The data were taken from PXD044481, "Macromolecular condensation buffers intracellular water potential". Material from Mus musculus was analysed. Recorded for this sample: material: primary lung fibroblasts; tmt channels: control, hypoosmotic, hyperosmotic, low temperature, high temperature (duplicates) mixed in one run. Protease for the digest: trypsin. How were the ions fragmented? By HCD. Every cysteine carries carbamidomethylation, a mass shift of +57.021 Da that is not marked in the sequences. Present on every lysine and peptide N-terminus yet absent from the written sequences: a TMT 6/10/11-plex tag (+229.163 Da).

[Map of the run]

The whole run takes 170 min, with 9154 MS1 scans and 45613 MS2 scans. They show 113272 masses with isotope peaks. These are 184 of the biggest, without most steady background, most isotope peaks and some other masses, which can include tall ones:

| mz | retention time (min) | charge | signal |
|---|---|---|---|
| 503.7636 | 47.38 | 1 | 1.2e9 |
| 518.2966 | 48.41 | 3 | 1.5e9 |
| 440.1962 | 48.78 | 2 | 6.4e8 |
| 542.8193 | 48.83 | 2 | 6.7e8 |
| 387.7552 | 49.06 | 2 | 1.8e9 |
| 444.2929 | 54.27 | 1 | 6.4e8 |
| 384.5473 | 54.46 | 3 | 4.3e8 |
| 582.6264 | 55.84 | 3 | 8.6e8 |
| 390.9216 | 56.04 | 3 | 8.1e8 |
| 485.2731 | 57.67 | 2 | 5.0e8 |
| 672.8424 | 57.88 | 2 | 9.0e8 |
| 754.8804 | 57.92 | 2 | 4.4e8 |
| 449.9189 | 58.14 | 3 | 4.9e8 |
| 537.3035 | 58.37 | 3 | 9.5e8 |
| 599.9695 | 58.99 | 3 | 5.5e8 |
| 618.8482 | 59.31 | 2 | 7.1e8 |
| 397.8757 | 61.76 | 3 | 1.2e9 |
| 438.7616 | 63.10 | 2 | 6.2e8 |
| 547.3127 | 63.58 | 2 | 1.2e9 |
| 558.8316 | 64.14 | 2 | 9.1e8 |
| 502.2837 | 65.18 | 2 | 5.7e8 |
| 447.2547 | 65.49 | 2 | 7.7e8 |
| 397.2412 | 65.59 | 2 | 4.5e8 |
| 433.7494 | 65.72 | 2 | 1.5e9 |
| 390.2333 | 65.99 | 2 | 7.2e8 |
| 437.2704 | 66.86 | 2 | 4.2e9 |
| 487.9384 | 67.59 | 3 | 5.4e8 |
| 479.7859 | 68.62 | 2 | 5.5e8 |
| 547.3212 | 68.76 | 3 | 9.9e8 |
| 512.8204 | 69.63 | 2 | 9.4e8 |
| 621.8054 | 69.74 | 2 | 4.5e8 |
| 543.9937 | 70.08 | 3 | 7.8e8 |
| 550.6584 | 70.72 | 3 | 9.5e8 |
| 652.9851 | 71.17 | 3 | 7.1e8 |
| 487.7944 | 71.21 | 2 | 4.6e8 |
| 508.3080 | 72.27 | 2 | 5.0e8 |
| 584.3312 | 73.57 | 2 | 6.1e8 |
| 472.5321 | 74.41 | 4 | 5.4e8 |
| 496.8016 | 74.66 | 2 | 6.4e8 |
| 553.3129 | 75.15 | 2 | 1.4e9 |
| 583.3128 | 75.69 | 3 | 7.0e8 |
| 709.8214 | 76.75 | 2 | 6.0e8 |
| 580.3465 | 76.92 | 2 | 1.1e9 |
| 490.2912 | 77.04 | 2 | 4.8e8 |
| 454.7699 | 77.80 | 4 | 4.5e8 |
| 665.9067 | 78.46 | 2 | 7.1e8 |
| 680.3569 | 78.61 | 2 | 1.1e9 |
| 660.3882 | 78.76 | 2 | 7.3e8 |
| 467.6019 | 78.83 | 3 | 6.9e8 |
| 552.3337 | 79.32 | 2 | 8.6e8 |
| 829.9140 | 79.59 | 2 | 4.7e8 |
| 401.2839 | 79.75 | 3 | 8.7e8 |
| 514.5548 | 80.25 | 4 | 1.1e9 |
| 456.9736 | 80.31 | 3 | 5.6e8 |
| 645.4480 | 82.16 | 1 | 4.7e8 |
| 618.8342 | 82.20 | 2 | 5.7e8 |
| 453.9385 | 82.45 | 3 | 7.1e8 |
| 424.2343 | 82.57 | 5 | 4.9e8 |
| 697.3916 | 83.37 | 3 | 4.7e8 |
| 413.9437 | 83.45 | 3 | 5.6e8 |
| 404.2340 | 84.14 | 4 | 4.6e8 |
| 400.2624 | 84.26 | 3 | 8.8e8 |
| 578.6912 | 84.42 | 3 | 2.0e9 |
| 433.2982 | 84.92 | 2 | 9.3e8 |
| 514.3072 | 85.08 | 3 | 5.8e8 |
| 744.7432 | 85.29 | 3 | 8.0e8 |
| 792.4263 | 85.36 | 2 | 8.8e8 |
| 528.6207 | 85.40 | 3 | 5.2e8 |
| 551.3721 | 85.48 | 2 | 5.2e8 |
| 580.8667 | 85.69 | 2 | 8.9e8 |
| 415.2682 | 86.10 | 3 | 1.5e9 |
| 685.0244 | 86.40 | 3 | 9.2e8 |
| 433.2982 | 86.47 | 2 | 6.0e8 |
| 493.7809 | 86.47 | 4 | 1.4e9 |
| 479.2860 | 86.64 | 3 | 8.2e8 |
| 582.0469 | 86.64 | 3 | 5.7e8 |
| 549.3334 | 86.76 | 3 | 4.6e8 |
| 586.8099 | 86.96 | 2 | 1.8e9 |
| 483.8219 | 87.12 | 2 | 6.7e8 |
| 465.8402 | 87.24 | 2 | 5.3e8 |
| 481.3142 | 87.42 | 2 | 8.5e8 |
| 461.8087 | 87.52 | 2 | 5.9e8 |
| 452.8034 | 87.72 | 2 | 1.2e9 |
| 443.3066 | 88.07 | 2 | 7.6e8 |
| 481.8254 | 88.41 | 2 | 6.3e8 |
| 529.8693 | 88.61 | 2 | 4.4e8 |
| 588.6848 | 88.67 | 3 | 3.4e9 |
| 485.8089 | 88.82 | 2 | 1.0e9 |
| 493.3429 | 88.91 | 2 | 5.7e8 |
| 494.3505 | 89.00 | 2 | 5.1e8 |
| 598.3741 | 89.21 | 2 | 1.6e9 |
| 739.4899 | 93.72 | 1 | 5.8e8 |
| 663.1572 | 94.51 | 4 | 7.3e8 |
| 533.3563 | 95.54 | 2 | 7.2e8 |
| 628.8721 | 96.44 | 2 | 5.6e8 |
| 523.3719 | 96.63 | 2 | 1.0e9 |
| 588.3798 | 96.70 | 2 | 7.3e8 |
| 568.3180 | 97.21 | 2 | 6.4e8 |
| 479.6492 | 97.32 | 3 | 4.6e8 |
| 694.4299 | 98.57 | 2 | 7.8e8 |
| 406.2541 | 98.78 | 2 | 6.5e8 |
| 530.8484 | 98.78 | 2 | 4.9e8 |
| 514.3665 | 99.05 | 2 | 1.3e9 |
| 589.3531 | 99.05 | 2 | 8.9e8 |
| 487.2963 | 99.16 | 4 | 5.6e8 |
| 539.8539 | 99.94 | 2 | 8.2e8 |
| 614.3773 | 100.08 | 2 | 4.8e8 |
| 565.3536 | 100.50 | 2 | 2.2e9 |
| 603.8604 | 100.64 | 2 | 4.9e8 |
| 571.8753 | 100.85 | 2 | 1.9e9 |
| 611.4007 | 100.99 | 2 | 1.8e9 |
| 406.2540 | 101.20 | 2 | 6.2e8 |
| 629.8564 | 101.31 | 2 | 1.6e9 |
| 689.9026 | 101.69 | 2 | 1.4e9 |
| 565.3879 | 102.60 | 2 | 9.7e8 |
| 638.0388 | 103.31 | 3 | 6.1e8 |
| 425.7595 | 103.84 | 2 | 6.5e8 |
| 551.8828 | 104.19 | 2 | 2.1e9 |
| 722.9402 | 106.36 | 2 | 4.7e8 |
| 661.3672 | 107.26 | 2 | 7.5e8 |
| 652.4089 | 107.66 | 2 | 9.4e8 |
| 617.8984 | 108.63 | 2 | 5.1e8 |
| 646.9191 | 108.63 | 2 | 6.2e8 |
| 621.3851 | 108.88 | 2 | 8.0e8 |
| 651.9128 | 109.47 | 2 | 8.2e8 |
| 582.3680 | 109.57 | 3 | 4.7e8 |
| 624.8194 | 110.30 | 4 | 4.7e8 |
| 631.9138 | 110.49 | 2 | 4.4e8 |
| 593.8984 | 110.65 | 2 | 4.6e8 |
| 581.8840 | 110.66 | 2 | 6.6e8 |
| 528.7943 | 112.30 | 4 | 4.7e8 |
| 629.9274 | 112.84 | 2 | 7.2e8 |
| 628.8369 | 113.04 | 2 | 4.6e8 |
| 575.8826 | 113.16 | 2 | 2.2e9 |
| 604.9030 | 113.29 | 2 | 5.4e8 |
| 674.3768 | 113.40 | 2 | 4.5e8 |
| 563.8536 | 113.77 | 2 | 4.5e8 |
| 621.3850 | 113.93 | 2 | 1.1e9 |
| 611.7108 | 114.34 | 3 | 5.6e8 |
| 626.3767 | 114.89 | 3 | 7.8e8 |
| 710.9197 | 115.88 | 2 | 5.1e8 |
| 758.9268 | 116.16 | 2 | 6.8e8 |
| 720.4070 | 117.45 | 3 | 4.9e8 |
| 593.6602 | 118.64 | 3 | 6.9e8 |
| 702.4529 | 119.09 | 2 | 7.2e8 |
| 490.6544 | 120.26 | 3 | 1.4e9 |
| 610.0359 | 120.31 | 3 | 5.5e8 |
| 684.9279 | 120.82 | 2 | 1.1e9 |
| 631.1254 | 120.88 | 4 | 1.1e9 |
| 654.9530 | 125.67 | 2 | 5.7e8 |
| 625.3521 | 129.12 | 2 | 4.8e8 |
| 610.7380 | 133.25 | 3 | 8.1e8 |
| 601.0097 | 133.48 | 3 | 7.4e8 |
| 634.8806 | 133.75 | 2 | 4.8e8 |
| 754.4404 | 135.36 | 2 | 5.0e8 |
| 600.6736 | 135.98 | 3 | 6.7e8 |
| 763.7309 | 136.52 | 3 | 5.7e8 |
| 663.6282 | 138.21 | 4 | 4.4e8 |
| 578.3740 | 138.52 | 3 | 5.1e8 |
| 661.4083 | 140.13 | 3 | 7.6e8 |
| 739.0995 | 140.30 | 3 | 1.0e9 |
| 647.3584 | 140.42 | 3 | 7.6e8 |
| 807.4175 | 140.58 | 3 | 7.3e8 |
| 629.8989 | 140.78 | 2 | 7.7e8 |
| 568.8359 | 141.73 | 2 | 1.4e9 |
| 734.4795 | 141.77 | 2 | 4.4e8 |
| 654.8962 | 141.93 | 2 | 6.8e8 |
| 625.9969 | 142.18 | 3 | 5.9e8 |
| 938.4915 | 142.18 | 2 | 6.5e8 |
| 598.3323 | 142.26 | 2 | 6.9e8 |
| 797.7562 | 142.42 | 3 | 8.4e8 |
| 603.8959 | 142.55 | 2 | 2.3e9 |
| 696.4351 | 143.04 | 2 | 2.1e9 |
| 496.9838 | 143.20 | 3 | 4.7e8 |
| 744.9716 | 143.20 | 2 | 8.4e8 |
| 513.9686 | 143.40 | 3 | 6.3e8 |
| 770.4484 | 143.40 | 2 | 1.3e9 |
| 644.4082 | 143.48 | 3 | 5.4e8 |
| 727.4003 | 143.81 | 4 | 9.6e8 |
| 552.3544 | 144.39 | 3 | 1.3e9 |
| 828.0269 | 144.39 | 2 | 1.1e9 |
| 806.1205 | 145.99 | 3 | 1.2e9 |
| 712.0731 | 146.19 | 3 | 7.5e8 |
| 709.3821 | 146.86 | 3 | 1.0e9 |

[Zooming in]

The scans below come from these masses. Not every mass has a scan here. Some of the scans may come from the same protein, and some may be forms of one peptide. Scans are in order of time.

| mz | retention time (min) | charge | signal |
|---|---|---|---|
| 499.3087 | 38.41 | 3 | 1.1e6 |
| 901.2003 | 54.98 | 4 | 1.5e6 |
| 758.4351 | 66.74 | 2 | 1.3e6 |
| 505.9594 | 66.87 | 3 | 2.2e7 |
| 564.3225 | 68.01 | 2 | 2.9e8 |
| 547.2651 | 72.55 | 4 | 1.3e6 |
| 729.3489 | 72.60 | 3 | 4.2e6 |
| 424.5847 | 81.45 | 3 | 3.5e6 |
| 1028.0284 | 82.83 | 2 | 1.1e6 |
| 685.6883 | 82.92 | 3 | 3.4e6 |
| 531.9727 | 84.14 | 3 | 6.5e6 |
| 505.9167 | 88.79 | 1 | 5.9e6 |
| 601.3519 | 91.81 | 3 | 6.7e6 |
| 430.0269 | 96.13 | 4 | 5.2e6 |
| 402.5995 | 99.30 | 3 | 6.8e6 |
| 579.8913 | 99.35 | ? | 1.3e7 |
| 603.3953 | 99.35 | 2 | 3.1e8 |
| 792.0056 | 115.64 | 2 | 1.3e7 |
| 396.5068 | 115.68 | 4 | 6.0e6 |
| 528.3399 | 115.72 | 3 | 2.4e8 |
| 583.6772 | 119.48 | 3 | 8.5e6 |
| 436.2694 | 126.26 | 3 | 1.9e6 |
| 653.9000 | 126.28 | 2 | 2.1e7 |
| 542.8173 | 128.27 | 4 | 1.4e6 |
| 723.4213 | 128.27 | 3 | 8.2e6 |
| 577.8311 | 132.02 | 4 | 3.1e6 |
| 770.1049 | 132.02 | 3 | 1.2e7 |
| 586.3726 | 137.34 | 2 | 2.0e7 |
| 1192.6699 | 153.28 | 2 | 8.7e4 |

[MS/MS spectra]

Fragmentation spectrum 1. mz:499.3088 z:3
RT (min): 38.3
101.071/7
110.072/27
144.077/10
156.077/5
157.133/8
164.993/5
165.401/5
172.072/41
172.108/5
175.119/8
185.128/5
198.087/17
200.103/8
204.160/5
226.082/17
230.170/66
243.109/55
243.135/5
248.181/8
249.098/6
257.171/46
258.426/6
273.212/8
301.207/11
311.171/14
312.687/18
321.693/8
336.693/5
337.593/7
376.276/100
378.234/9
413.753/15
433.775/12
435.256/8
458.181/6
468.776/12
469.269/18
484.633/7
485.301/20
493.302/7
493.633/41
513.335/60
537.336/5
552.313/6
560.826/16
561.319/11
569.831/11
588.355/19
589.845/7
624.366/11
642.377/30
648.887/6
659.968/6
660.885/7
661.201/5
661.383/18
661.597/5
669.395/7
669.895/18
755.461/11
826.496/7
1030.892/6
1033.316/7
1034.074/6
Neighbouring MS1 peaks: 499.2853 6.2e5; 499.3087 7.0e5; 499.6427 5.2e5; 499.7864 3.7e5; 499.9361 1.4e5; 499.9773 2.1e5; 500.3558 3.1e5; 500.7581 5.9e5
Interpreted peaks: {"y1 +K": 376.276, "y3 +PD": 588.355, "b1 +A": 301.207, "b8²⁺": 560.826, "y8-NH3²⁺": 589.845, "b3-NH3": 537.336, "b8-NH3²⁺": 552.313, "a1": 273.212, "prec-H2O³⁺": 493.302, "prec-NH3³⁺": 493.633, "tag ion": 230.170}
Candidate: APRPTRPDK [less likely, 30%]
Source protein: Large ribosomal subunit protein eL15 (Rpl15, Q9CZM2), if the peptide is right

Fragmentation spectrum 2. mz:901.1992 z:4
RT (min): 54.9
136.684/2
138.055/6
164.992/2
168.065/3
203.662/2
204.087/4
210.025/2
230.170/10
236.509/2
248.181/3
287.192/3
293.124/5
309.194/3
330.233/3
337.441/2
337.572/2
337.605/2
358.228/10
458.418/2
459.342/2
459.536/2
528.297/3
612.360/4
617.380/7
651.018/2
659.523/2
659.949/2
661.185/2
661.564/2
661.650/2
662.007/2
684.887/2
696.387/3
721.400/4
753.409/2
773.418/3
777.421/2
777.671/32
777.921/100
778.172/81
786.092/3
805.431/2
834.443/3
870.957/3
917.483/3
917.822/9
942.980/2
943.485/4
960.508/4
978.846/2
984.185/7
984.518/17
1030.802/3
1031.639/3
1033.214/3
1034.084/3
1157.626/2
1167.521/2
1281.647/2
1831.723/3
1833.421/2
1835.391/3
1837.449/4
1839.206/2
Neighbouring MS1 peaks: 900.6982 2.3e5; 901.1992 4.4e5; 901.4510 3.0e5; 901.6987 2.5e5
Interpreted peaks: no assignments
Candidate: not identified

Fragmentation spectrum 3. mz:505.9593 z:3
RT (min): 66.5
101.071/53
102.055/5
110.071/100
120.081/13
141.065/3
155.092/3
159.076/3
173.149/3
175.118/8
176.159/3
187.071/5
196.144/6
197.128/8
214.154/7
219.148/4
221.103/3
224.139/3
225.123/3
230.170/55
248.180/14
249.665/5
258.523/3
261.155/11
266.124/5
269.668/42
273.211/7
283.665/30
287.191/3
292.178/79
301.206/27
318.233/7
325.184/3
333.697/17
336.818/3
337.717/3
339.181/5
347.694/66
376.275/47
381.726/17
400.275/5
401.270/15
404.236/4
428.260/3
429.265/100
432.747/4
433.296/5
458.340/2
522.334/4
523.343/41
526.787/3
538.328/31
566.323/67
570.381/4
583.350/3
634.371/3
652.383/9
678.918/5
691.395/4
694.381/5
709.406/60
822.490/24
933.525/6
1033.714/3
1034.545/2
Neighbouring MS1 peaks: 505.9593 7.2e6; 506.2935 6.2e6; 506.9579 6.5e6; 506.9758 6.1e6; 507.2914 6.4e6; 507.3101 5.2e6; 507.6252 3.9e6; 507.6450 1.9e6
Interpreted peaks: {"y1 +K": 376.275, "y2 +F": 523.343, "y3 +E": 652.383, "y4 +G": 709.406, "y5 +L": 822.490, "b1 +A": 301.206, "b2 +Q": 429.265, "b3 +H": 566.323, "b3²⁺": 283.665, "b4 +Q": 694.381, "b4²⁺": 347.694, "b5²⁺ +L": 404.236, "b6²⁺ +G": 432.747, "y3-H2O": 634.371, "y4-H2O": 691.395, "y6-NH3": 933.525, "b4-NH3²⁺": 339.181, "a1": 273.211, "a2": 401.270, "a3": 538.328, "internal GE-CO": 159.076, "internal GE": 187.071, "internal QH": 266.124, "imm Q": 101.071, "imm E": 102.055, "imm H": 110.071, "imm F": 120.081, "tag ion": 230.170}
Candidate: AQHQLGEFK [almost certain, 99%]
Source protein: Nuclear pore complex protein Nup93 (Nup93, Q8BJ71)

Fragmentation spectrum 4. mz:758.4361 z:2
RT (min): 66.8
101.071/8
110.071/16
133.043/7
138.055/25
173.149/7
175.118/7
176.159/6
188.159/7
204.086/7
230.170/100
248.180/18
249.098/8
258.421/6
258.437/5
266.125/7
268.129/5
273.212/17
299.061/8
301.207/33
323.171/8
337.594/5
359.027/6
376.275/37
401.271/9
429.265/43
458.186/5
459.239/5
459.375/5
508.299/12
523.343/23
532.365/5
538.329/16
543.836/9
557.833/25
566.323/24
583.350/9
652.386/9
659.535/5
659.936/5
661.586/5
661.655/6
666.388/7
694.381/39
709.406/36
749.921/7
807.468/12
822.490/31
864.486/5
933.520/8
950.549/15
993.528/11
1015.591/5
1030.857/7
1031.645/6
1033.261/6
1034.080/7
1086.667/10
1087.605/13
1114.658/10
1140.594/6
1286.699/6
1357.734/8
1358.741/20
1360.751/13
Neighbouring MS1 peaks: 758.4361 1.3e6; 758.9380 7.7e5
Same neutral mass as scan 3, at another charge and at about the same time. Recurring here: scan 3's b2, b3, b4, y1, y2, y3, y4 and y5.
Interpreted peaks: {"y1 +K": 376.275, "y2 +F": 523.343, "y3 +E": 652.386, "y4 +G": 709.406, "y5 +L": 822.490, "y6 +Q": 950.549, "y7 +H": 1087.605, "b1 +A": 301.207, "b2 +Q": 429.265, "b3 +H": 566.323, "b4 +Q": 694.381, "b5 +L": 807.468, "b6 +G": 864.486, "b7 +E": 993.528, "b8 +F": 1140.594, "y6-NH3": 933.520, "a1": 273.212, "a2": 401.271, "a3": 538.329, "a4": 666.388, "prec-NH3²⁺": 749.921, "internal QH": 266.125, "imm Q": 101.071, "imm H": 110.071, "tag ion": 230.170}
Candidate: AQHQLGEFK [almost certain, 99%]
Source protein: Nuclear pore complex protein Nup93 (Nup93, Q8BJ71)

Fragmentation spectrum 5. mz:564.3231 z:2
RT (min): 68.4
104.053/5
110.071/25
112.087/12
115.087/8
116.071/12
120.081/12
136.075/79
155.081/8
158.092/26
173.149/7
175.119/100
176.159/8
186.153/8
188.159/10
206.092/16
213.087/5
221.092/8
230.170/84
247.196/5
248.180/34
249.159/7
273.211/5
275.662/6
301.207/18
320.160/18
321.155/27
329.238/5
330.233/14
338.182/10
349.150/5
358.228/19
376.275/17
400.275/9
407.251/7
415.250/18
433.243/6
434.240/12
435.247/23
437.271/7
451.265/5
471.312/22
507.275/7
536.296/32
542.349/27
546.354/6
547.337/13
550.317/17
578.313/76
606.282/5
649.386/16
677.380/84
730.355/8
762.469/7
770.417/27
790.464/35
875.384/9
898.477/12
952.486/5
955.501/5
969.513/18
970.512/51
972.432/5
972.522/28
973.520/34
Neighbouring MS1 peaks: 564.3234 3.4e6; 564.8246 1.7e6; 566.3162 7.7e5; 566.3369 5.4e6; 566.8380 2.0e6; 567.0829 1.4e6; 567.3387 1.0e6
Interpreted peaks: {"y1 +R": 175.119, "y2 +Y": 338.182, "y3 +I": 451.265, "y6 +GYV": 770.417, "b1 +Q": 358.228, "b2 +G": 415.250, "b3 +Y": 578.313, "b4 +V": 677.380, "b5 +I": 790.464, "y1-NH3": 158.092, "y2-NH3": 321.155, "y3-NH3": 434.240, "a1": 330.233, "a3": 550.317, "a4": 649.386, "a5": 762.469, "internal GY": 221.092, "internal GYV": 320.160, "internal GYVI": 433.243, "imm R-NH3": 112.087, "imm Y": 136.075, "tag ion": 230.170}
Candidate: QGYVIYR [almost certain, 99%]
Source protein: Large ribosomal subunit protein eL15 (Rpl15, Q9CZM2)

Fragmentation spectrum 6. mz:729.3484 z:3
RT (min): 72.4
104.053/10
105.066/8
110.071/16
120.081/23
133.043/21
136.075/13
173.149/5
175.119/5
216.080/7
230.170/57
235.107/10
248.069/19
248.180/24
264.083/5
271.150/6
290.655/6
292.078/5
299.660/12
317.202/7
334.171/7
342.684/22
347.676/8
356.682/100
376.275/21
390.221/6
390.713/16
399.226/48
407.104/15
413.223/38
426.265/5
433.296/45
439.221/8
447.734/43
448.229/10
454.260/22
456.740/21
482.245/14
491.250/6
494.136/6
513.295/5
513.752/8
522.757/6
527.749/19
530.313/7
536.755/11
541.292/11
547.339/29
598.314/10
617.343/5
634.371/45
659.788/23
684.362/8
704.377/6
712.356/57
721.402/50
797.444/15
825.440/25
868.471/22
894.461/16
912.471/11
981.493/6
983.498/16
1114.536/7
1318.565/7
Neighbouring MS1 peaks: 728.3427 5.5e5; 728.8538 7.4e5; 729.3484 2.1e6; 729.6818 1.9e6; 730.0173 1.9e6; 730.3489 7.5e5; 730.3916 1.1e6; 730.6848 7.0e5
Interpreted peaks: {"y1 +K": 376.275, "y2 +G": 433.296, "y3 +N": 547.339, "y4 +S": 634.371, "y5 +S": 721.402, "y6 +F": 868.471, "y7 +D": 983.498, "y8 +M": 1114.536, "b1 +S": 317.202, "b2 +H": 454.260, "b3 +S": 541.292, "b3²⁺": 271.150, "b4 +G": 598.314, "b4²⁺": 299.660, "b5 +N": 712.356, "b5²⁺": 356.682, "b6 +I": 825.440, "b6²⁺": 413.223, "b7 +S": 912.471, "b7²⁺": 456.740, "b8²⁺ +C": 536.755, "b10 +MD": 1318.565, "b10²⁺": 659.788, "y3-NH3": 530.313, "y4-NH3": 617.343, "y5-NH3": 704.377, "b4-H2O²⁺": 290.655, "b5-H2O²⁺": 347.676, "b7-H2O": 894.461, "b7-H2O²⁺": 447.734, "b7-NH3²⁺": 448.229, "b8-H2O²⁺": 527.749, "a2": 426.265, "a3": 513.295, "a5": 684.362, "a6": 797.444, "internal FS": 235.107, "internal SC": 248.069, "internal CM-CO": 264.083, "internal CM": 292.078, "internal CMD": 407.104, "internal SCMD": 494.136, "imm M": 104.053, "imm H": 110.071, "imm F": 120.081, "imm C(cam)": 133.043, "tag ion": 230.170}
Candidate: SHSGNISCMDFSSNGK [almost certain, 99%]
Source protein: Transducin beta-like protein 2 (Tbl2, Q9R099)

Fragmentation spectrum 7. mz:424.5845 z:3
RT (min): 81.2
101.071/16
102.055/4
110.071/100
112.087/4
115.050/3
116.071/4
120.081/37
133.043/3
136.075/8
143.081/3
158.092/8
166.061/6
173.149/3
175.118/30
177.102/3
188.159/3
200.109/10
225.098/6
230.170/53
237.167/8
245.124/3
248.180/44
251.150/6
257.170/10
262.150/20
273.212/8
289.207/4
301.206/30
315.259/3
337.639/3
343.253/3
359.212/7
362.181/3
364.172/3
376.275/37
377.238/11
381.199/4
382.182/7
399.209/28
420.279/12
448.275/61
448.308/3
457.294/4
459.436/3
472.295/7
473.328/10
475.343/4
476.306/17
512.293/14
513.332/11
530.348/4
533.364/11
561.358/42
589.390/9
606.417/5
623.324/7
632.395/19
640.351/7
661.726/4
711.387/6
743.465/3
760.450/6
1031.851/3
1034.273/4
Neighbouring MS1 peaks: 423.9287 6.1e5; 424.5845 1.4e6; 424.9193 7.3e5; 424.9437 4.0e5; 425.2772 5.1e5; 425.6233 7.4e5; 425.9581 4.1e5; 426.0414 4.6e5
Interpreted peaks: {"y1 +R": 175.118, "y2 +S": 262.150, "y3 +H": 399.209, "y3²⁺": 200.109, "y4 +I": 512.293, "y5 +Q": 640.351, "y6 +A": 711.387, "b1 +A": 301.206, "b2 +F": 448.275, "b3 +L": 561.358, "b4 +A": 632.395, "b5 +Q": 760.450, "y1-NH3": 158.092, "y2-NH3": 245.124, "y3-H2O": 381.199, "y3-NH3": 382.182, "y5-NH3": 623.324, "a1": 273.212, "a2": 420.279, "a3": 533.364, "internal HS": 225.098, "internal IH": 251.150, "imm Q": 101.071, "imm H": 110.071, "imm R-NH3": 112.087, "imm F": 120.081, "tag ion": 230.170}
Candidate: AFLAQIHSR [almost certain, 99%]
Source protein: Dystrobrevin alpha (Dtna, Q9D2N4)

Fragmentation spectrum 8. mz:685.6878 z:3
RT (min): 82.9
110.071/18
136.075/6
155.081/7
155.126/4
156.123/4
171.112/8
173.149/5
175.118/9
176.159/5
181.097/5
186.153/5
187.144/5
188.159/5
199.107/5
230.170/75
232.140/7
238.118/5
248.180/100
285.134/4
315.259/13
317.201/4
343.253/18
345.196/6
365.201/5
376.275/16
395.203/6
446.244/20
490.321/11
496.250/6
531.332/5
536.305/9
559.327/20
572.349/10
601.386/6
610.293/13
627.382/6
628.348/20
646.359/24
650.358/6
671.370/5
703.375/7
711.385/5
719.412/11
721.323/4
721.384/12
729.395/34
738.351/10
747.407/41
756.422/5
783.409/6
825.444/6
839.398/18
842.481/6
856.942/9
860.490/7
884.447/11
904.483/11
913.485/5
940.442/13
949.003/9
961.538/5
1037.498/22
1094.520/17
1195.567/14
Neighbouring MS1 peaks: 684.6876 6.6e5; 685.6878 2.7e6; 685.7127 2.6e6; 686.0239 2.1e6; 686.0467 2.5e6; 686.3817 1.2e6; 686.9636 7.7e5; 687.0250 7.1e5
Interpreted peaks: {"y1 +R": 175.118, "y2 +G": 232.140, "y3 +Y": 395.203, "y4 +T": 496.250, "y5 +N": 610.293, "y6 +Q": 738.351, "y7 +T": 839.398, "y8 +T": 940.442, "y9 +P": 1037.498, "y10 +G": 1094.520, "y11 +T": 1195.567, "b1 +D": 345.196, "b2 +T": 446.244, "b3 +L": 559.327, "b4 +S": 646.359, "b5 +T": 747.407, "b6 +I": 860.490, "b7 +T": 961.538, "y6-NH3": 721.323, "b4-H2O": 628.348, "b5-H2O": 729.395, "b6-H2O": 842.481, "a1": 317.201, "a3": 531.332, "a5": 719.412, "internal GP": 155.081, "internal PT-CO": 171.112, "internal PT-H2O": 181.097, "internal PT": 199.107, "imm Y": 136.075, "tag ion": 230.170}
Candidate: DTLSTITGPTTQNTYGR [almost certain, 99%]
Source protein: Olfactomedin-like protein 2B (Olfml2b, Q3V1G4)

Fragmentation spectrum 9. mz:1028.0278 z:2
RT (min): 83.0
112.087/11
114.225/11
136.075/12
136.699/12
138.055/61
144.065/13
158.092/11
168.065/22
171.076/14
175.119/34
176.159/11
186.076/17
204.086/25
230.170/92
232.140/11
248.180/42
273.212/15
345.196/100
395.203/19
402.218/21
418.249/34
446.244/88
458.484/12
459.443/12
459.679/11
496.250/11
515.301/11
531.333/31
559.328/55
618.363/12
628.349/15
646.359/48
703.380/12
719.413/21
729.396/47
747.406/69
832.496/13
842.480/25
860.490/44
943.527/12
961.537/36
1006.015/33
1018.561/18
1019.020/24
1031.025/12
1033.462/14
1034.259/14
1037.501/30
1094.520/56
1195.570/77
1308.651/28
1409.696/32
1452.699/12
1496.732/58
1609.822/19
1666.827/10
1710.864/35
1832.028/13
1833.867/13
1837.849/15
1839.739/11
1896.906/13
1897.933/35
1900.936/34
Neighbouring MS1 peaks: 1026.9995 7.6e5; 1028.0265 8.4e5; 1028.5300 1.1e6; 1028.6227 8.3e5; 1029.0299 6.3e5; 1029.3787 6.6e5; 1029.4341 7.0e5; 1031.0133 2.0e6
The same neutral mass as scan 8, at another charge and at about the same time. Recurring here: that scan's b7, y1, y2, y3, y4, y9, y10 and y11.
Interpreted peaks: {"y1 +R": 175.119, "y2 +G": 232.140, "y3 +Y": 395.203, "y4 +T": 496.250, "y9": 1037.501, "y10 +G": 1094.520, "y11 +T": 1195.570, "y12 +I": 1308.651, "y13 +T": 1409.696, "y14 +S": 1496.732, "y15 +L": 1609.822, "y16 +T": 1710.864, "b1 +D": 345.196, "b2 +T": 446.244, "b3 +L": 559.328, "b4 +S": 646.359, "b5 +T": 747.406, "b6 +I": 860.490, "b7 +T": 961.537, "b8 +G": 1018.561, "y1-NH3": 158.092, "b4-H2O": 628.349, "b5-H2O": 729.396, "b6-H2O": 842.480, "b7-H2O": 943.527, "a2": 418.249, "a3": 531.333, "a4": 618.363, "a5": 719.413, "a6": 832.496, "prec-H2O²⁺": 1019.020, "imm R-NH3": 112.087, "imm Y": 136.075, "tag ion": 230.170}
Candidate: DTLSTITGPTTQNTYGR [almost certain, 99%]
Source protein: Olfactomedin-like protein 2B (Olfml2b, Q3V1G4)

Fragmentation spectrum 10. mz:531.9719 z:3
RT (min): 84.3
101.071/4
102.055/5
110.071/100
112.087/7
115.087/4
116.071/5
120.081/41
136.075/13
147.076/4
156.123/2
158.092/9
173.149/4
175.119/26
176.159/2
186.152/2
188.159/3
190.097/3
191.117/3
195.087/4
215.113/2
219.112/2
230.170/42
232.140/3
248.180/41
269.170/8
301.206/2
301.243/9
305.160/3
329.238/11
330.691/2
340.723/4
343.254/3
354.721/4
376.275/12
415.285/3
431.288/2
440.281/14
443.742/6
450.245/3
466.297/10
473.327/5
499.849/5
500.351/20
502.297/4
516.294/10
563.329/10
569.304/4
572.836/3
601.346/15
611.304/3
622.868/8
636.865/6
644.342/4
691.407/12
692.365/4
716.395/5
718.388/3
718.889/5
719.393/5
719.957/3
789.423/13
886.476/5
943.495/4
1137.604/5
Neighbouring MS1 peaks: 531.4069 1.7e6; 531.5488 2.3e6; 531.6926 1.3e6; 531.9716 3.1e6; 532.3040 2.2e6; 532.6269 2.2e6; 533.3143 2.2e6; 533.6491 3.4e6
Interpreted peaks: {"y1 +R": 175.119, "y4 +GAF": 450.245, "y5 +L": 563.329, "y6 +E": 692.365, "y7 +P": 789.423, "y8 +P": 886.476, "y8²⁺": 443.742, "y9 +G": 943.495, "y11 +PP": 1137.604, "y11²⁺": 569.304, "b1 +A": 301.206, "b5²⁺": 354.721, "b8²⁺ +PPE": 516.294, "b9²⁺ +L": 572.836, "b10²⁺ +G": 601.346, "b11²⁺ +A": 636.865, "y1-NH3": 158.092, "y2-NH3": 305.160, "b2-NH3": 440.281, "b3-NH3²⁺": 269.170, "b5-NH3": 691.407, "imm E": 102.055, "imm R-NH3": 112.087, "imm F": 120.081, "tag ion": 230.170}
Candidate: ARPPGPPELGAFR [almost certain, 99%]
Source protein: ETS domain-containing transcription factor ERF (Erf, P70459)

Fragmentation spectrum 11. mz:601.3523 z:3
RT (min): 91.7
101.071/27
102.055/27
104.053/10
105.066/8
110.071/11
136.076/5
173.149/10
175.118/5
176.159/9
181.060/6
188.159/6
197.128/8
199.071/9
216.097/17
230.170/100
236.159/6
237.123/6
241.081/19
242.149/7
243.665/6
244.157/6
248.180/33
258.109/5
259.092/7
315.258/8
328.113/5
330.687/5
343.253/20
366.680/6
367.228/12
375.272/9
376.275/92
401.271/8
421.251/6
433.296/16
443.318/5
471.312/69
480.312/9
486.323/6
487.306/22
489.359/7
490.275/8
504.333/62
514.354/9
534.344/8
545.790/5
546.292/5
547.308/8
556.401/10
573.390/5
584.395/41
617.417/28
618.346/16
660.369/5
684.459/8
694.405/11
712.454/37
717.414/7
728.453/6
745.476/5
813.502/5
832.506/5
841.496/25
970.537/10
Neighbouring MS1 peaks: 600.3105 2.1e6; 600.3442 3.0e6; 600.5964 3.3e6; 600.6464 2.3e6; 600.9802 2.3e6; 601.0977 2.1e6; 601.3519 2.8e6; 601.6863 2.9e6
Interpreted peaks: {"y1 +K": 376.275, "y2 +Q": 504.333, "y3 +L": 617.417, "y4 +Q": 745.476, "y5 +S": 832.506, "b1 +L": 343.253, "b2 +Q": 471.312, "b3 +L": 584.395, "b4 +Q": 712.454, "b5 +E": 841.496, "b6 +E": 970.537, "y2-H2O": 486.323, "y2-NH3": 487.306, "y2-NH3²⁺": 244.157, "y4-NH3": 728.453, "a1": 315.258, "a2": 443.318, "a3": 556.401, "a4": 684.459, "a5": 813.502, "internal SQ": 216.097, "internal EE-H2O": 241.081, "internal QL": 242.149, "internal QE": 258.109, "internal EE": 259.092, "imm Q": 101.071, "imm E": 102.055, "tag ion": 230.170}
Candidate: LQLQEESQLQK [almost certain, 99%]
Source protein: Hydroxysteroid dehydrogenase-like protein 2 (Hsdl2, Q2TPA8)
Looks chimeric with: SMVAVMDSDTTGK, 3+, precursor 600.65. Ions: y2 433.296, y3 534.344, b3 547.308, b4 618.346, b5 717.414

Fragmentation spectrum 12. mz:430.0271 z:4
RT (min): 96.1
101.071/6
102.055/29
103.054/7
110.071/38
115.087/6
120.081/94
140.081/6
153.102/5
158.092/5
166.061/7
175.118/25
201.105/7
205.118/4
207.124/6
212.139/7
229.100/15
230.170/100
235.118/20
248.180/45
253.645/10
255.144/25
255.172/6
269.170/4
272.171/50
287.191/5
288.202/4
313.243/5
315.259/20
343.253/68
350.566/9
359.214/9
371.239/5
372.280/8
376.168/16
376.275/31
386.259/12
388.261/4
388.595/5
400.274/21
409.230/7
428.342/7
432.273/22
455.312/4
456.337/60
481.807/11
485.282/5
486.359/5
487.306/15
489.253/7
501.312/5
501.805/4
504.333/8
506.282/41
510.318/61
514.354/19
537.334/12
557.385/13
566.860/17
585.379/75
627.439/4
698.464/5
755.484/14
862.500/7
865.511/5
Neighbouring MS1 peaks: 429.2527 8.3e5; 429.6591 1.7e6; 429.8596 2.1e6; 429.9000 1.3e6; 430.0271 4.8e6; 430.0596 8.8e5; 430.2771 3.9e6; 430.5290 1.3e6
Interpreted peaks: {"y1 +R": 175.118, "y2 +P": 272.171, "y3 +H": 409.230, "y3²⁺": 205.118, "y4 +P": 506.282, "y4²⁺": 253.645, "y5²⁺ +K": 432.273, "y6²⁺ +V": 481.807, "y7²⁺ +G": 510.318, "y8²⁺ +L": 566.860, "b1 +L": 343.253, "b2 +L": 456.337, "b3 +E": 585.379, "b4 +L": 698.464, "b5 +G": 755.484, "y1-NH3": 158.092, "y2-NH3": 255.144, "y4-NH3": 489.253, "y7-NH3²⁺": 501.805, "a1": 315.259, "a2": 428.342, "a3": 557.385, "internal PH-CO": 207.124, "internal PH": 235.118, "internal GVK": 514.354, "internal LGVK": 627.439, "imm E": 102.055, "imm H": 110.071, "tag ion": 230.170}
Candidate: LLELGVKPHPR [almost certain, 99%]
Source protein: Protein FAM171A2 (Fam171a2, A2A699)

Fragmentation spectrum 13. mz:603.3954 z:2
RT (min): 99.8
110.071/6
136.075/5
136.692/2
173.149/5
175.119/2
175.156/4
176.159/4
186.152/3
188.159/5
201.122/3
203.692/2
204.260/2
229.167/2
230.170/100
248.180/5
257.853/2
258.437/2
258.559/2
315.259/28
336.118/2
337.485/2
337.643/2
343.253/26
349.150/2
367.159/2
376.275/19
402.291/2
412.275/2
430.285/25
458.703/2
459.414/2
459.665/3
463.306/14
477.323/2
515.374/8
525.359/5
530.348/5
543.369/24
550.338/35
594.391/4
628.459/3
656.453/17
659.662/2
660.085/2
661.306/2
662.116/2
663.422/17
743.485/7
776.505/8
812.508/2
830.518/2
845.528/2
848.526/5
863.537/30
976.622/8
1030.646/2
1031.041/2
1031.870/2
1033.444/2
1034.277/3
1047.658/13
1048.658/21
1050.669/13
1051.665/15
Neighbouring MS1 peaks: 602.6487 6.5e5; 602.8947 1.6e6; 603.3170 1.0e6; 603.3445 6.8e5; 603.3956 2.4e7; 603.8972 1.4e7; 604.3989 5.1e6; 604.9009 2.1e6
Interpreted peaks: {"y1 +K": 376.275, "y2 +S": 463.306, "y3 +S": 550.338, "y4 +I": 663.422, "y5 +L": 776.505, "y6 +S": 863.537, "b1 +I": 343.253, "b2 +S": 430.285, "b3 +L": 543.369, "b4 +I": 656.453, "b5 +S": 743.485, "b6 +S": 830.518, "y6-H2O": 845.528, "b2-H2O": 412.275, "b3-H2O": 525.359, "b6-H2O": 812.508, "a1": 315.259, "a2": 402.291, "a3": 515.374, "a4": 628.459, "prec-H2O²⁺": 594.391, "internal SL": 201.122, "tag ion": 230.170}
Candidate: ISLISSK [almost certain, 99%]
Source protein: Inhibitor of nuclear factor kappa-B kinase-interacting protein (Ikbip, Q9DBZ1)

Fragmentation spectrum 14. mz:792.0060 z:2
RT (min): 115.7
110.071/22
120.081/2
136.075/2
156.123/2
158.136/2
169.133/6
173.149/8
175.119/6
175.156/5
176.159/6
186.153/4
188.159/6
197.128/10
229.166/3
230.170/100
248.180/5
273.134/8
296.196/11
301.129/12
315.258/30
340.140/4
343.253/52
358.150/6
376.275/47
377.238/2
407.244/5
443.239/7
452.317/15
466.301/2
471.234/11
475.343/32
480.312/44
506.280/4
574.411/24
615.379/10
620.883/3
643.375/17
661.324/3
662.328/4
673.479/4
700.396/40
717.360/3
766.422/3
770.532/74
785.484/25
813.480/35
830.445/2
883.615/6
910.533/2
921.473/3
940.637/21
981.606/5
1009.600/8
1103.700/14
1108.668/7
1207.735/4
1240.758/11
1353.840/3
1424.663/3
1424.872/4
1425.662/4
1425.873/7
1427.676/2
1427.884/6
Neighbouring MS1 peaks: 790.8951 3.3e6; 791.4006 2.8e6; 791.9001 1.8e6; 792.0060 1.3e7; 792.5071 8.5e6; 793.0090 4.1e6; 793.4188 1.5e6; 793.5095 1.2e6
Interpreted peaks: {"y1 +K": 376.275, "y2 +V": 475.343, "y3 +V": 574.411, "y4 +V": 673.479, "y5 +P": 770.532, "y6 +L": 883.615, "y7 +G": 940.637, "y8 +Y": 1103.700, "y9 +H": 1240.758, "y9²⁺": 620.883, "b1 +L": 343.253, "b2 +H": 480.312, "b3 +Y": 643.375, "b4 +G": 700.396, "b5 +L": 813.480, "b5²⁺": 407.244, "b6 +P": 910.533, "b7 +V": 1009.600, "b8 +V": 1108.668, "b9 +V": 1207.735, "a1": 315.258, "a2": 452.317, "a3": 615.379, "a5": 785.484, "a7": 981.606, "internal PV-CO": 169.133, "internal PV": 197.128, "internal HY-CO": 273.134, "internal PVV": 296.196, "internal HY": 301.129, "internal HYG": 358.150, "internal HYGL": 471.234, "imm H": 110.071, "imm Y": 136.075, "tag ion": 230.170}
Candidate: LHYGLPVVVK [almost certain, 99%]
Source protein: Catenin beta-1 (Ctnnb1, Q02248)

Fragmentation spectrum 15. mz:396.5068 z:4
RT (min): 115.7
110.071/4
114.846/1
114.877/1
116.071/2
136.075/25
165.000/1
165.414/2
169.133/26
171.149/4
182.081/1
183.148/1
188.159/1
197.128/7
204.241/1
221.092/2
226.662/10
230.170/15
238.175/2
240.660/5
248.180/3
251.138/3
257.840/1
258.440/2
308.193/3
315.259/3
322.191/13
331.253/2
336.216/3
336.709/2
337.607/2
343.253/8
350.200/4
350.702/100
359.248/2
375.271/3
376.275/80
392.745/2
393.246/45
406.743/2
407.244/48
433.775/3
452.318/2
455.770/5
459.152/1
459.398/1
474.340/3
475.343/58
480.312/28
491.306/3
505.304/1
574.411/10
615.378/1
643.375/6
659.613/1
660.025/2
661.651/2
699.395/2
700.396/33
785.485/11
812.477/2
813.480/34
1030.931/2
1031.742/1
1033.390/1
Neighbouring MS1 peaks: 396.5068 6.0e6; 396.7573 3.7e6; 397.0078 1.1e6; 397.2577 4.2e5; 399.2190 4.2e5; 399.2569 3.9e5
Same neutral mass as scan 14, in a different charge state and at about the same time. The peaks in common include that scan's b2, b3, b4, b5, b5²⁺, y1, y2 and y3.
Interpreted peaks: {"y1 +K": 376.275, "y2 +V": 475.343, "y2²⁺": 238.175, "y3 +V": 574.411, "b1 +L": 343.253, "b2 +H": 480.312, "b2²⁺": 240.660, "b3 +Y": 643.375, "b3²⁺": 322.191, "b4 +G": 700.396, "b4²⁺": 350.702, "b5 +L": 813.480, "b5²⁺": 407.244, "b6²⁺ +P": 455.770, "b7²⁺ +V": 505.304, "y1-NH3": 359.248, "a1": 315.259, "a2": 452.318, "a3": 615.378, "a5": 785.485, "internal PV-CO": 169.133, "internal PV": 197.128, "internal YG": 221.092, "imm H": 110.071, "imm Y": 136.075, "tag ion": 230.170}
Candidate: LHYGLPVVVK [almost certain, 99%]
Source protein: Catenin beta-1 (Ctnnb1, Q02248)

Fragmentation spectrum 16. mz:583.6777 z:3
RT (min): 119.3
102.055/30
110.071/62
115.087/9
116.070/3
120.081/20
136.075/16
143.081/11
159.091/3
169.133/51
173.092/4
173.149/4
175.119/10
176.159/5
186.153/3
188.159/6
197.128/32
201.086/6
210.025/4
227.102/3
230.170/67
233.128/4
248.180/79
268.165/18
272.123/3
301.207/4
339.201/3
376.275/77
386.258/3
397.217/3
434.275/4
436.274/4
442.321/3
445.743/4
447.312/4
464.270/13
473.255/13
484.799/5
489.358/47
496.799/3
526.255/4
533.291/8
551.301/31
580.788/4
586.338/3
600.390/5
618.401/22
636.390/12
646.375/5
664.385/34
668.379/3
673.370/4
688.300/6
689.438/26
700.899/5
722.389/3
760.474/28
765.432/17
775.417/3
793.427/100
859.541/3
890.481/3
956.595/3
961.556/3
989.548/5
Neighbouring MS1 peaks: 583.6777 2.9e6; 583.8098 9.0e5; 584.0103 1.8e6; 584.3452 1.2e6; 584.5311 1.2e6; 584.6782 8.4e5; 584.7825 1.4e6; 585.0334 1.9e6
Interpreted peaks: no assignments
Candidate: unidentified

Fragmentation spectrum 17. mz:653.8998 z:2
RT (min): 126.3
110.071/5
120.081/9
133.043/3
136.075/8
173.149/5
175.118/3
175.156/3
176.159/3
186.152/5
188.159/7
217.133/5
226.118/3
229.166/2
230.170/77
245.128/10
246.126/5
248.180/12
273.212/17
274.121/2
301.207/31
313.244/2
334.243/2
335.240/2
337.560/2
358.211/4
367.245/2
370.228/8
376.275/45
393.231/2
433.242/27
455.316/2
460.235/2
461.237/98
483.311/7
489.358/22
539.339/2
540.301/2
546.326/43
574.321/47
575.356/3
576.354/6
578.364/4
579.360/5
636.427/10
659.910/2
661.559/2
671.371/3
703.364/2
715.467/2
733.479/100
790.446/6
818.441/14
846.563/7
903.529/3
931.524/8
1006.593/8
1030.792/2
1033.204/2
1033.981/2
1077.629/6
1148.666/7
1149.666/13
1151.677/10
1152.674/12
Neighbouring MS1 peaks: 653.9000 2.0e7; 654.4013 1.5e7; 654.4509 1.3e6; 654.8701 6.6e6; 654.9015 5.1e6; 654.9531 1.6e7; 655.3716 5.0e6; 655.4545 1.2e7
Interpreted peaks: {"y1 +K": 376.275, "y2 +L": 489.358, "y3 +F": 636.427, "y4 +P": 733.479, "y4²⁺": 367.245, "y5 +I": 846.563, "y6 +C": 1006.593, "b1 +A": 301.207, "b2 +C": 461.237, "b3 +I": 574.321, "b4 +P": 671.371, "b5 +F": 818.441, "b6 +L": 931.524, "y4-H2O": 715.467, "a1": 273.212, "a2": 433.242, "a3": 546.326, "a5": 790.446, "a6": 903.529, "internal PF-CO": 217.133, "internal PF": 245.128, "internal CI-CO": 246.126, "internal CI": 274.121, "internal IPF": 358.211, "imm F": 120.081, "imm C(cam)": 133.043, "tag ion": 230.170}
Candidate: ACIPFLK [almost certain, 99%]
Source protein: Hydroxysteroid dehydrogenase-like protein 2 (Hsdl2, Q2TPA8)

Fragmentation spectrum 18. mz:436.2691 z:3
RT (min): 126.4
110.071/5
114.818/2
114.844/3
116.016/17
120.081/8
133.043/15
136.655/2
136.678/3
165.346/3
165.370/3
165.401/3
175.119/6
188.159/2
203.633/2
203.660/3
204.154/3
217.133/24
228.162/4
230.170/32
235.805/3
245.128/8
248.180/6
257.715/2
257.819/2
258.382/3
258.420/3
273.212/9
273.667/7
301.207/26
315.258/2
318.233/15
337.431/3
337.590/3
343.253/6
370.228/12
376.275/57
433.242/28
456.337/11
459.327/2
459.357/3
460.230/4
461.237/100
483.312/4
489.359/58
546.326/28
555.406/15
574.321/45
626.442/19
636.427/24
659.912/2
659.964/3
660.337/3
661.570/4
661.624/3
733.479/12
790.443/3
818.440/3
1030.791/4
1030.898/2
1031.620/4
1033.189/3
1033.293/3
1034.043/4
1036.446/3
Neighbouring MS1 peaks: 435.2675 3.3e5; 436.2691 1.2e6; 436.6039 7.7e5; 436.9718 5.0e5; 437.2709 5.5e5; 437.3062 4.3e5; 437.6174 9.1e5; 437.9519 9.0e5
Same neutral mass as scan 17, at another charge and at about the same time. The peaks in common include scan 17's b1, b2, b3, b5, y1, y2, y3 and y4.
Interpreted peaks: {"y1 +K": 376.275, "y2 +L": 489.359, "y3 +F": 636.427, "y4 +P": 733.479, "b1 +A": 301.207, "b2 +C": 461.237, "b3 +I": 574.321, "b5 +PF": 818.440, "a1": 273.212, "a2": 433.242, "a3": 546.326, "a5": 790.443, "internal PF-CO": 217.133, "internal PF": 245.128, "imm F": 120.081, "imm C(cam)": 133.043, "tag ion": 230.170}
Candidate: ACIPFLK [almost certain, 99%]
Source protein: Hydroxysteroid dehydrogenase-like protein 2 (Hsdl2, Q2TPA8)

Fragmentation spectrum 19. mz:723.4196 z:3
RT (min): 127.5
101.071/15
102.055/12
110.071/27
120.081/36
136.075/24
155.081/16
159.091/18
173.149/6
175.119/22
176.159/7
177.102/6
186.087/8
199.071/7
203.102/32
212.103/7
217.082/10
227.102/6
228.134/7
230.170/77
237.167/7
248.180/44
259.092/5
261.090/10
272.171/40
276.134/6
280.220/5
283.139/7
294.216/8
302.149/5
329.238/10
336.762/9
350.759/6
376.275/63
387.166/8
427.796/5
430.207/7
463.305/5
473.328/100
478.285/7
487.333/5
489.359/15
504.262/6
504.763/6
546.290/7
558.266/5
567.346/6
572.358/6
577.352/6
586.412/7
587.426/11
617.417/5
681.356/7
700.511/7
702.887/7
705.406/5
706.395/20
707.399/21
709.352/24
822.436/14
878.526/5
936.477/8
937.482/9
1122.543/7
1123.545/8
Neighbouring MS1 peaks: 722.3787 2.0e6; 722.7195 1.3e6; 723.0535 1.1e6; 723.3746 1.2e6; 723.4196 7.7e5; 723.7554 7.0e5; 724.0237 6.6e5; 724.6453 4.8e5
Interpreted peaks: {"y1 +K": 376.275, "y2 +I": 489.359, "y3 +Q": 617.417, "y6 +GGF": 878.526, "b1 +K": 587.426, "b1²⁺": 294.216, "b2 +I": 700.511, "b2²⁺": 350.759, "b4²⁺ +PG": 427.796, "b9²⁺": 702.887, "imm Q": 101.071, "imm E": 102.055, "imm F": 120.081, "tag ion": 230.170}
Candidate: KIPGFCEGGFQIK [almost certain, 99%]
Source protein: Serine incorporator 3 (Serinc3, Q9QZI9)

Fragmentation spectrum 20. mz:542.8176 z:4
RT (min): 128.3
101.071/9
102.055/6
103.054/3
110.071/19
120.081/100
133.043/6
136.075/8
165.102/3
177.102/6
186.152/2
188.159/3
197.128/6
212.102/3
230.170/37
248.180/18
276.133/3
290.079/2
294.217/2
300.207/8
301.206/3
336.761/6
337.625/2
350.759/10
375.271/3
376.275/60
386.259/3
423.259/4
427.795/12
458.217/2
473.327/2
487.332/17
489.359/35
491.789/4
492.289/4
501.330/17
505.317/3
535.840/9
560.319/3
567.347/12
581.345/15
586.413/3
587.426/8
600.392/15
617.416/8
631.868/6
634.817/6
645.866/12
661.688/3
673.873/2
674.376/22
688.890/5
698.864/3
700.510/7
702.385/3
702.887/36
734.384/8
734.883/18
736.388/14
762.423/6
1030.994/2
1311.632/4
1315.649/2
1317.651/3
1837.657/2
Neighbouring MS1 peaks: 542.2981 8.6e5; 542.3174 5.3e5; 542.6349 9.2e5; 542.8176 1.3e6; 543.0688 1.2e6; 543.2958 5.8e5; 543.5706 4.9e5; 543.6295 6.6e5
Same neutral mass as scan 19, at another charge. Recurring here: scan 19's b1²⁺, b2, b2²⁺, b4²⁺, b9²⁺, y1, y2 and y3.
Interpreted peaks: {"y1 +K": 376.275, "y2 +I": 489.359, "y3 +Q": 617.416, "b1 +K": 587.426, "b1²⁺": 294.217, "b2 +I": 700.510, "b2²⁺": 350.759, "b4²⁺ +PG": 427.795, "b5²⁺ +F": 501.330, "b6²⁺ +C": 581.345, "b7²⁺ +E": 645.866, "b8²⁺ +G": 674.376, "b9²⁺ +G": 702.887, "y3-NH3": 600.392, "internal FQ": 276.133, "internal CE": 290.079, "imm Q": 101.071, "imm E": 102.055, "imm F": 120.081, "imm C(cam)": 133.043, "tag ion": 230.170}
Candidate: KIPGFCEGGFQIK [almost certain, 99%]
Source protein: Serine incorporator 3 (Serinc3, Q9QZI9)

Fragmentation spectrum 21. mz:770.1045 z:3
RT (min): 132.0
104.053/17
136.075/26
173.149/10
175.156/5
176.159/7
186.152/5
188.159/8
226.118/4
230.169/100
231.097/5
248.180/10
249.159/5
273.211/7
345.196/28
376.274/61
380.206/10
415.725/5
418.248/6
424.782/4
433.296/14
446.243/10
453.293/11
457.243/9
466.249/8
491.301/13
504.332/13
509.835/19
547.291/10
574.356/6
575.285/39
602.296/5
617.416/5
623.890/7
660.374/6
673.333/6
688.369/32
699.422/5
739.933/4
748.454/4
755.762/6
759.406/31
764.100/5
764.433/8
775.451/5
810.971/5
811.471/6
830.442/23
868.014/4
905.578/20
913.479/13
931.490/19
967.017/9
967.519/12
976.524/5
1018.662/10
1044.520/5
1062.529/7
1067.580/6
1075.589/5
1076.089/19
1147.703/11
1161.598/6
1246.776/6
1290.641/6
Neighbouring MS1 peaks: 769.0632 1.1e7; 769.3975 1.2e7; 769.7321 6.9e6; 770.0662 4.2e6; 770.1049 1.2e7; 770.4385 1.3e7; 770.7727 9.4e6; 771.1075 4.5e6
Interpreted peaks: {"y1 +K": 376.274, "y2 +D": 491.301, "y3²⁺ +K": 424.782, "y4 +G": 905.578, "y4²⁺": 453.293, "y5 +L": 1018.662, "y5²⁺": 509.835, "y6 +E": 1147.703, "y6²⁺": 574.356, "y7 +V": 1246.776, "y7²⁺": 623.890, "y9²⁺ +TM": 739.933, "y10²⁺ +A": 775.451, "y11²⁺ +A": 810.971, "b1 +D": 345.196, "b2 +T": 446.243, "b3 +E": 575.285, "b4 +L": 688.369, "b5 +A": 759.406, "b6 +A": 830.442, "b7 +T": 931.490, "b8 +M": 1062.529, "b9 +V": 1161.598, "b10 +E": 1290.641, "b14²⁺": 967.017, "b7-H2O": 913.479, "b8-H2O": 1044.520, "a2": 418.248, "a3": 547.291, "a4": 660.374, "prec-H2O³⁺": 764.100, "prec-NH3³⁺": 764.433, "internal TE": 231.097, "imm M": 104.053, "tag ion": 230.169, "y11²⁺ M+1": 811.471, "b14²⁺ M+1": 967.519}
Candidate: DTELAATMVELGKDK [almost certain, 99%]
Source protein: PDZ domain-containing protein GIPC1 (Gipc1, Q9Z0G0)
Looks chimeric with: GEADAM[Oxidation]SLDGGYLYIAGK, 3+, precursor 769.06. Ions: y2 433.296, y3 504.332, b4 602.296, y4 617.416, b5 673.333

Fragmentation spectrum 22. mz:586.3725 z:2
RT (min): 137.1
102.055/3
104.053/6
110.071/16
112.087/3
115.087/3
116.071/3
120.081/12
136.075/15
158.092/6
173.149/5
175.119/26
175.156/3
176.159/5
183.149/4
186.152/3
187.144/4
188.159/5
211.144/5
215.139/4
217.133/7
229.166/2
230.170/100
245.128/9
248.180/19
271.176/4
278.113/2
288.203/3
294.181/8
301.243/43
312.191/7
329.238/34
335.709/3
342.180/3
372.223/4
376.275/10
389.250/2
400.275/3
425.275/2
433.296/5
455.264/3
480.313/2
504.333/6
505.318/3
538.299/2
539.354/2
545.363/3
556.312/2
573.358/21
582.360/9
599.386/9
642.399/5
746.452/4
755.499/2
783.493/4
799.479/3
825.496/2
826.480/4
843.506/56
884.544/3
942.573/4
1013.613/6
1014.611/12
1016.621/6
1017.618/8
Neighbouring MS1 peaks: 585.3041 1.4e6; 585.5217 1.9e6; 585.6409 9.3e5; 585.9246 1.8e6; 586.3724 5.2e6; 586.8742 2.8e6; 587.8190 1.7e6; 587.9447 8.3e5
Interpreted peaks: {"y1 +R": 175.119, "y2 +L": 288.203, "y3 +T": 389.250, "y5 +PL": 599.386, "y6 +F": 746.452, "y7 +P": 843.506, "b1 +V": 329.238, "b3 +PF": 573.358, "b5 +PL": 783.493, "b6 +T": 884.544, "y1-NH3": 158.092, "y2-NH3": 271.176, "y3-NH3": 372.223, "y5-NH3": 582.360, "y7-H2O": 825.496, "y7-NH3": 826.480, "a1": 301.243, "a3": 545.363, "a5": 755.499, "internal PL-CO": 183.149, "internal LT-CO": 187.144, "internal PL": 211.144, "internal LT": 215.139, "internal PF-CO": 217.133, "internal PF": 245.128, "internal PLT-H2O": 294.181, "internal PLT": 312.191, "internal PFP": 342.180, "internal PLTL": 425.275, "internal PFPL": 455.264, "internal PFPLT": 556.312, "imm R-NH3": 112.087, "imm F": 120.081, "tag ion": 230.170}
Candidate: VPFPLTLR [almost certain, 99%]
Source protein: ER membrane protein complex subunit 3 (Emc3, Q99KI3)

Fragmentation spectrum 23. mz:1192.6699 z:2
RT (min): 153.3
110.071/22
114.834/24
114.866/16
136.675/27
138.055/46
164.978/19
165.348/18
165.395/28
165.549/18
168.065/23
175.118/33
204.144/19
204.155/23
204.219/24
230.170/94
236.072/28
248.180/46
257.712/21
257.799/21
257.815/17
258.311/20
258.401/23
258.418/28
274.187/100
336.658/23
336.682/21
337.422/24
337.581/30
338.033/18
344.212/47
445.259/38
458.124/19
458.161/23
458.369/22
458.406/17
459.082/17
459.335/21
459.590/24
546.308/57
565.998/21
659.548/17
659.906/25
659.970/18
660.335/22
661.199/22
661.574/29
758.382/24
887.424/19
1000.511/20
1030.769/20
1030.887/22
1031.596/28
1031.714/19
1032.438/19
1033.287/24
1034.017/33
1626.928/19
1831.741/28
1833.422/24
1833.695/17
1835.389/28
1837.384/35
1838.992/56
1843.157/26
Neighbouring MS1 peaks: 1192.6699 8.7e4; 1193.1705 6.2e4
Interpreted peaks: {"y1 +R": 175.118, "y2 +V": 274.187, "y15": 1626.928, "b1 +N": 344.212, "b2 +T": 445.259, "b3 +T": 546.308, "b5 +PD": 758.382, "b6 +E": 887.424, "b7 +L": 1000.511, "tag ion": 230.170}
Candidate: NTTPDELLSAVLTAVLQDVR [highly likely, 90%]
Source protein: 3-ketoacyl-CoA thiolase A, peroxisomal (Acaa1a, Q921H8)

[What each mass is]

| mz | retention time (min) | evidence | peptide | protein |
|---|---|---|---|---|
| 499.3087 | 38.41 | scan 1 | APRPTRPDK (only a guess) | Rpl15, if the peptide is right |
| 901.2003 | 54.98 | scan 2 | unlabelled | - |
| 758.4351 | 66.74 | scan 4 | AQHQLGEFK | Nup93 |
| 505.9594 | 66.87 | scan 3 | AQHQLGEFK | Nup93 |
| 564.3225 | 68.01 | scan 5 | QGYVIYR | Rpl15 |
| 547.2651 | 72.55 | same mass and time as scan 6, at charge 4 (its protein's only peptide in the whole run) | SHSGNISCMDFSSNGK | Tbl2 (rests on one peptide) |
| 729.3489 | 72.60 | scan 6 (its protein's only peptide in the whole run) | SHSGNISCMDFSSNGK | Tbl2 (rests on one peptide) |
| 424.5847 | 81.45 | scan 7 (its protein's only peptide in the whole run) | AFLAQIHSR | Dtna (rests on one peptide) |
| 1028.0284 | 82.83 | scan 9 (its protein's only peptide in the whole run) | DTLSTITGPTTQNTYGR | Olfml2b (rests on one peptide) |
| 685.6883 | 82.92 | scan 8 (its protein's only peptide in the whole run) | DTLSTITGPTTQNTYGR | Olfml2b (rests on one peptide) |
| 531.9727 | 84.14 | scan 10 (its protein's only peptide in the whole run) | ARPPGPPELGAFR | Erf (rests on one peptide) |
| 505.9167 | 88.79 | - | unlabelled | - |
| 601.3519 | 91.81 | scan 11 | LQLQEESQLQK | Hsdl2 |
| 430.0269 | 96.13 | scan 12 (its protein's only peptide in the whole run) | LLELGVKPHPR | Fam171a2 (rests on one peptide) |
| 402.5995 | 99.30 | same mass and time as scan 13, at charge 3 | ISLISSK | Ikbip |
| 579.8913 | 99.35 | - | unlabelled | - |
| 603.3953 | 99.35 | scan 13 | ISLISSK | Ikbip |
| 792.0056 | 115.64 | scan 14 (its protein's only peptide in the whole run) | LHYGLPVVVK | Ctnnb1 (rests on one peptide) |
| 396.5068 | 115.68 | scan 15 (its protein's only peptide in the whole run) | LHYGLPVVVK | Ctnnb1 (rests on one peptide) |
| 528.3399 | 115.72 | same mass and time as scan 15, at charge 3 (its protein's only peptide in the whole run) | LHYGLPVVVK | Ctnnb1 (rests on one peptide) |
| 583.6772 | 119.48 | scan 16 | unlabelled | - |
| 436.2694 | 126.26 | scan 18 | ACIPFLK | Hsdl2 |
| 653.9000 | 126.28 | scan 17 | ACIPFLK | Hsdl2 |
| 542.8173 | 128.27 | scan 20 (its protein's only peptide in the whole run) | KIPGFCEGGFQIK | Serinc3 (rests on one peptide) |
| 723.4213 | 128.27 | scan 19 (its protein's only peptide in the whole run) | KIPGFCEGGFQIK | Serinc3 (rests on one peptide) |
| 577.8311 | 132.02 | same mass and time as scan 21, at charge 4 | DTELAATMVELGKDK | Gipc1 |
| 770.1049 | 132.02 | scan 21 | DTELAATMVELGKDK | Gipc1 |
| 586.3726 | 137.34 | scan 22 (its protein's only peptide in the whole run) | VPFPLTLR | Emc3 (rests on one peptide) |
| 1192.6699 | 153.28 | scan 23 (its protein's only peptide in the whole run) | NTTPDELLSAVLTAVLQDVR | Acaa1a (rests on one peptide) |

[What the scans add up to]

- Scans 11, 17 and 18: 2 peptides of Hydroxysteroid dehydrogenase-like protein 2 (Hsdl2, Q2TPA8). These scans cover residues 135-141 and 299-309 of its 490 residues.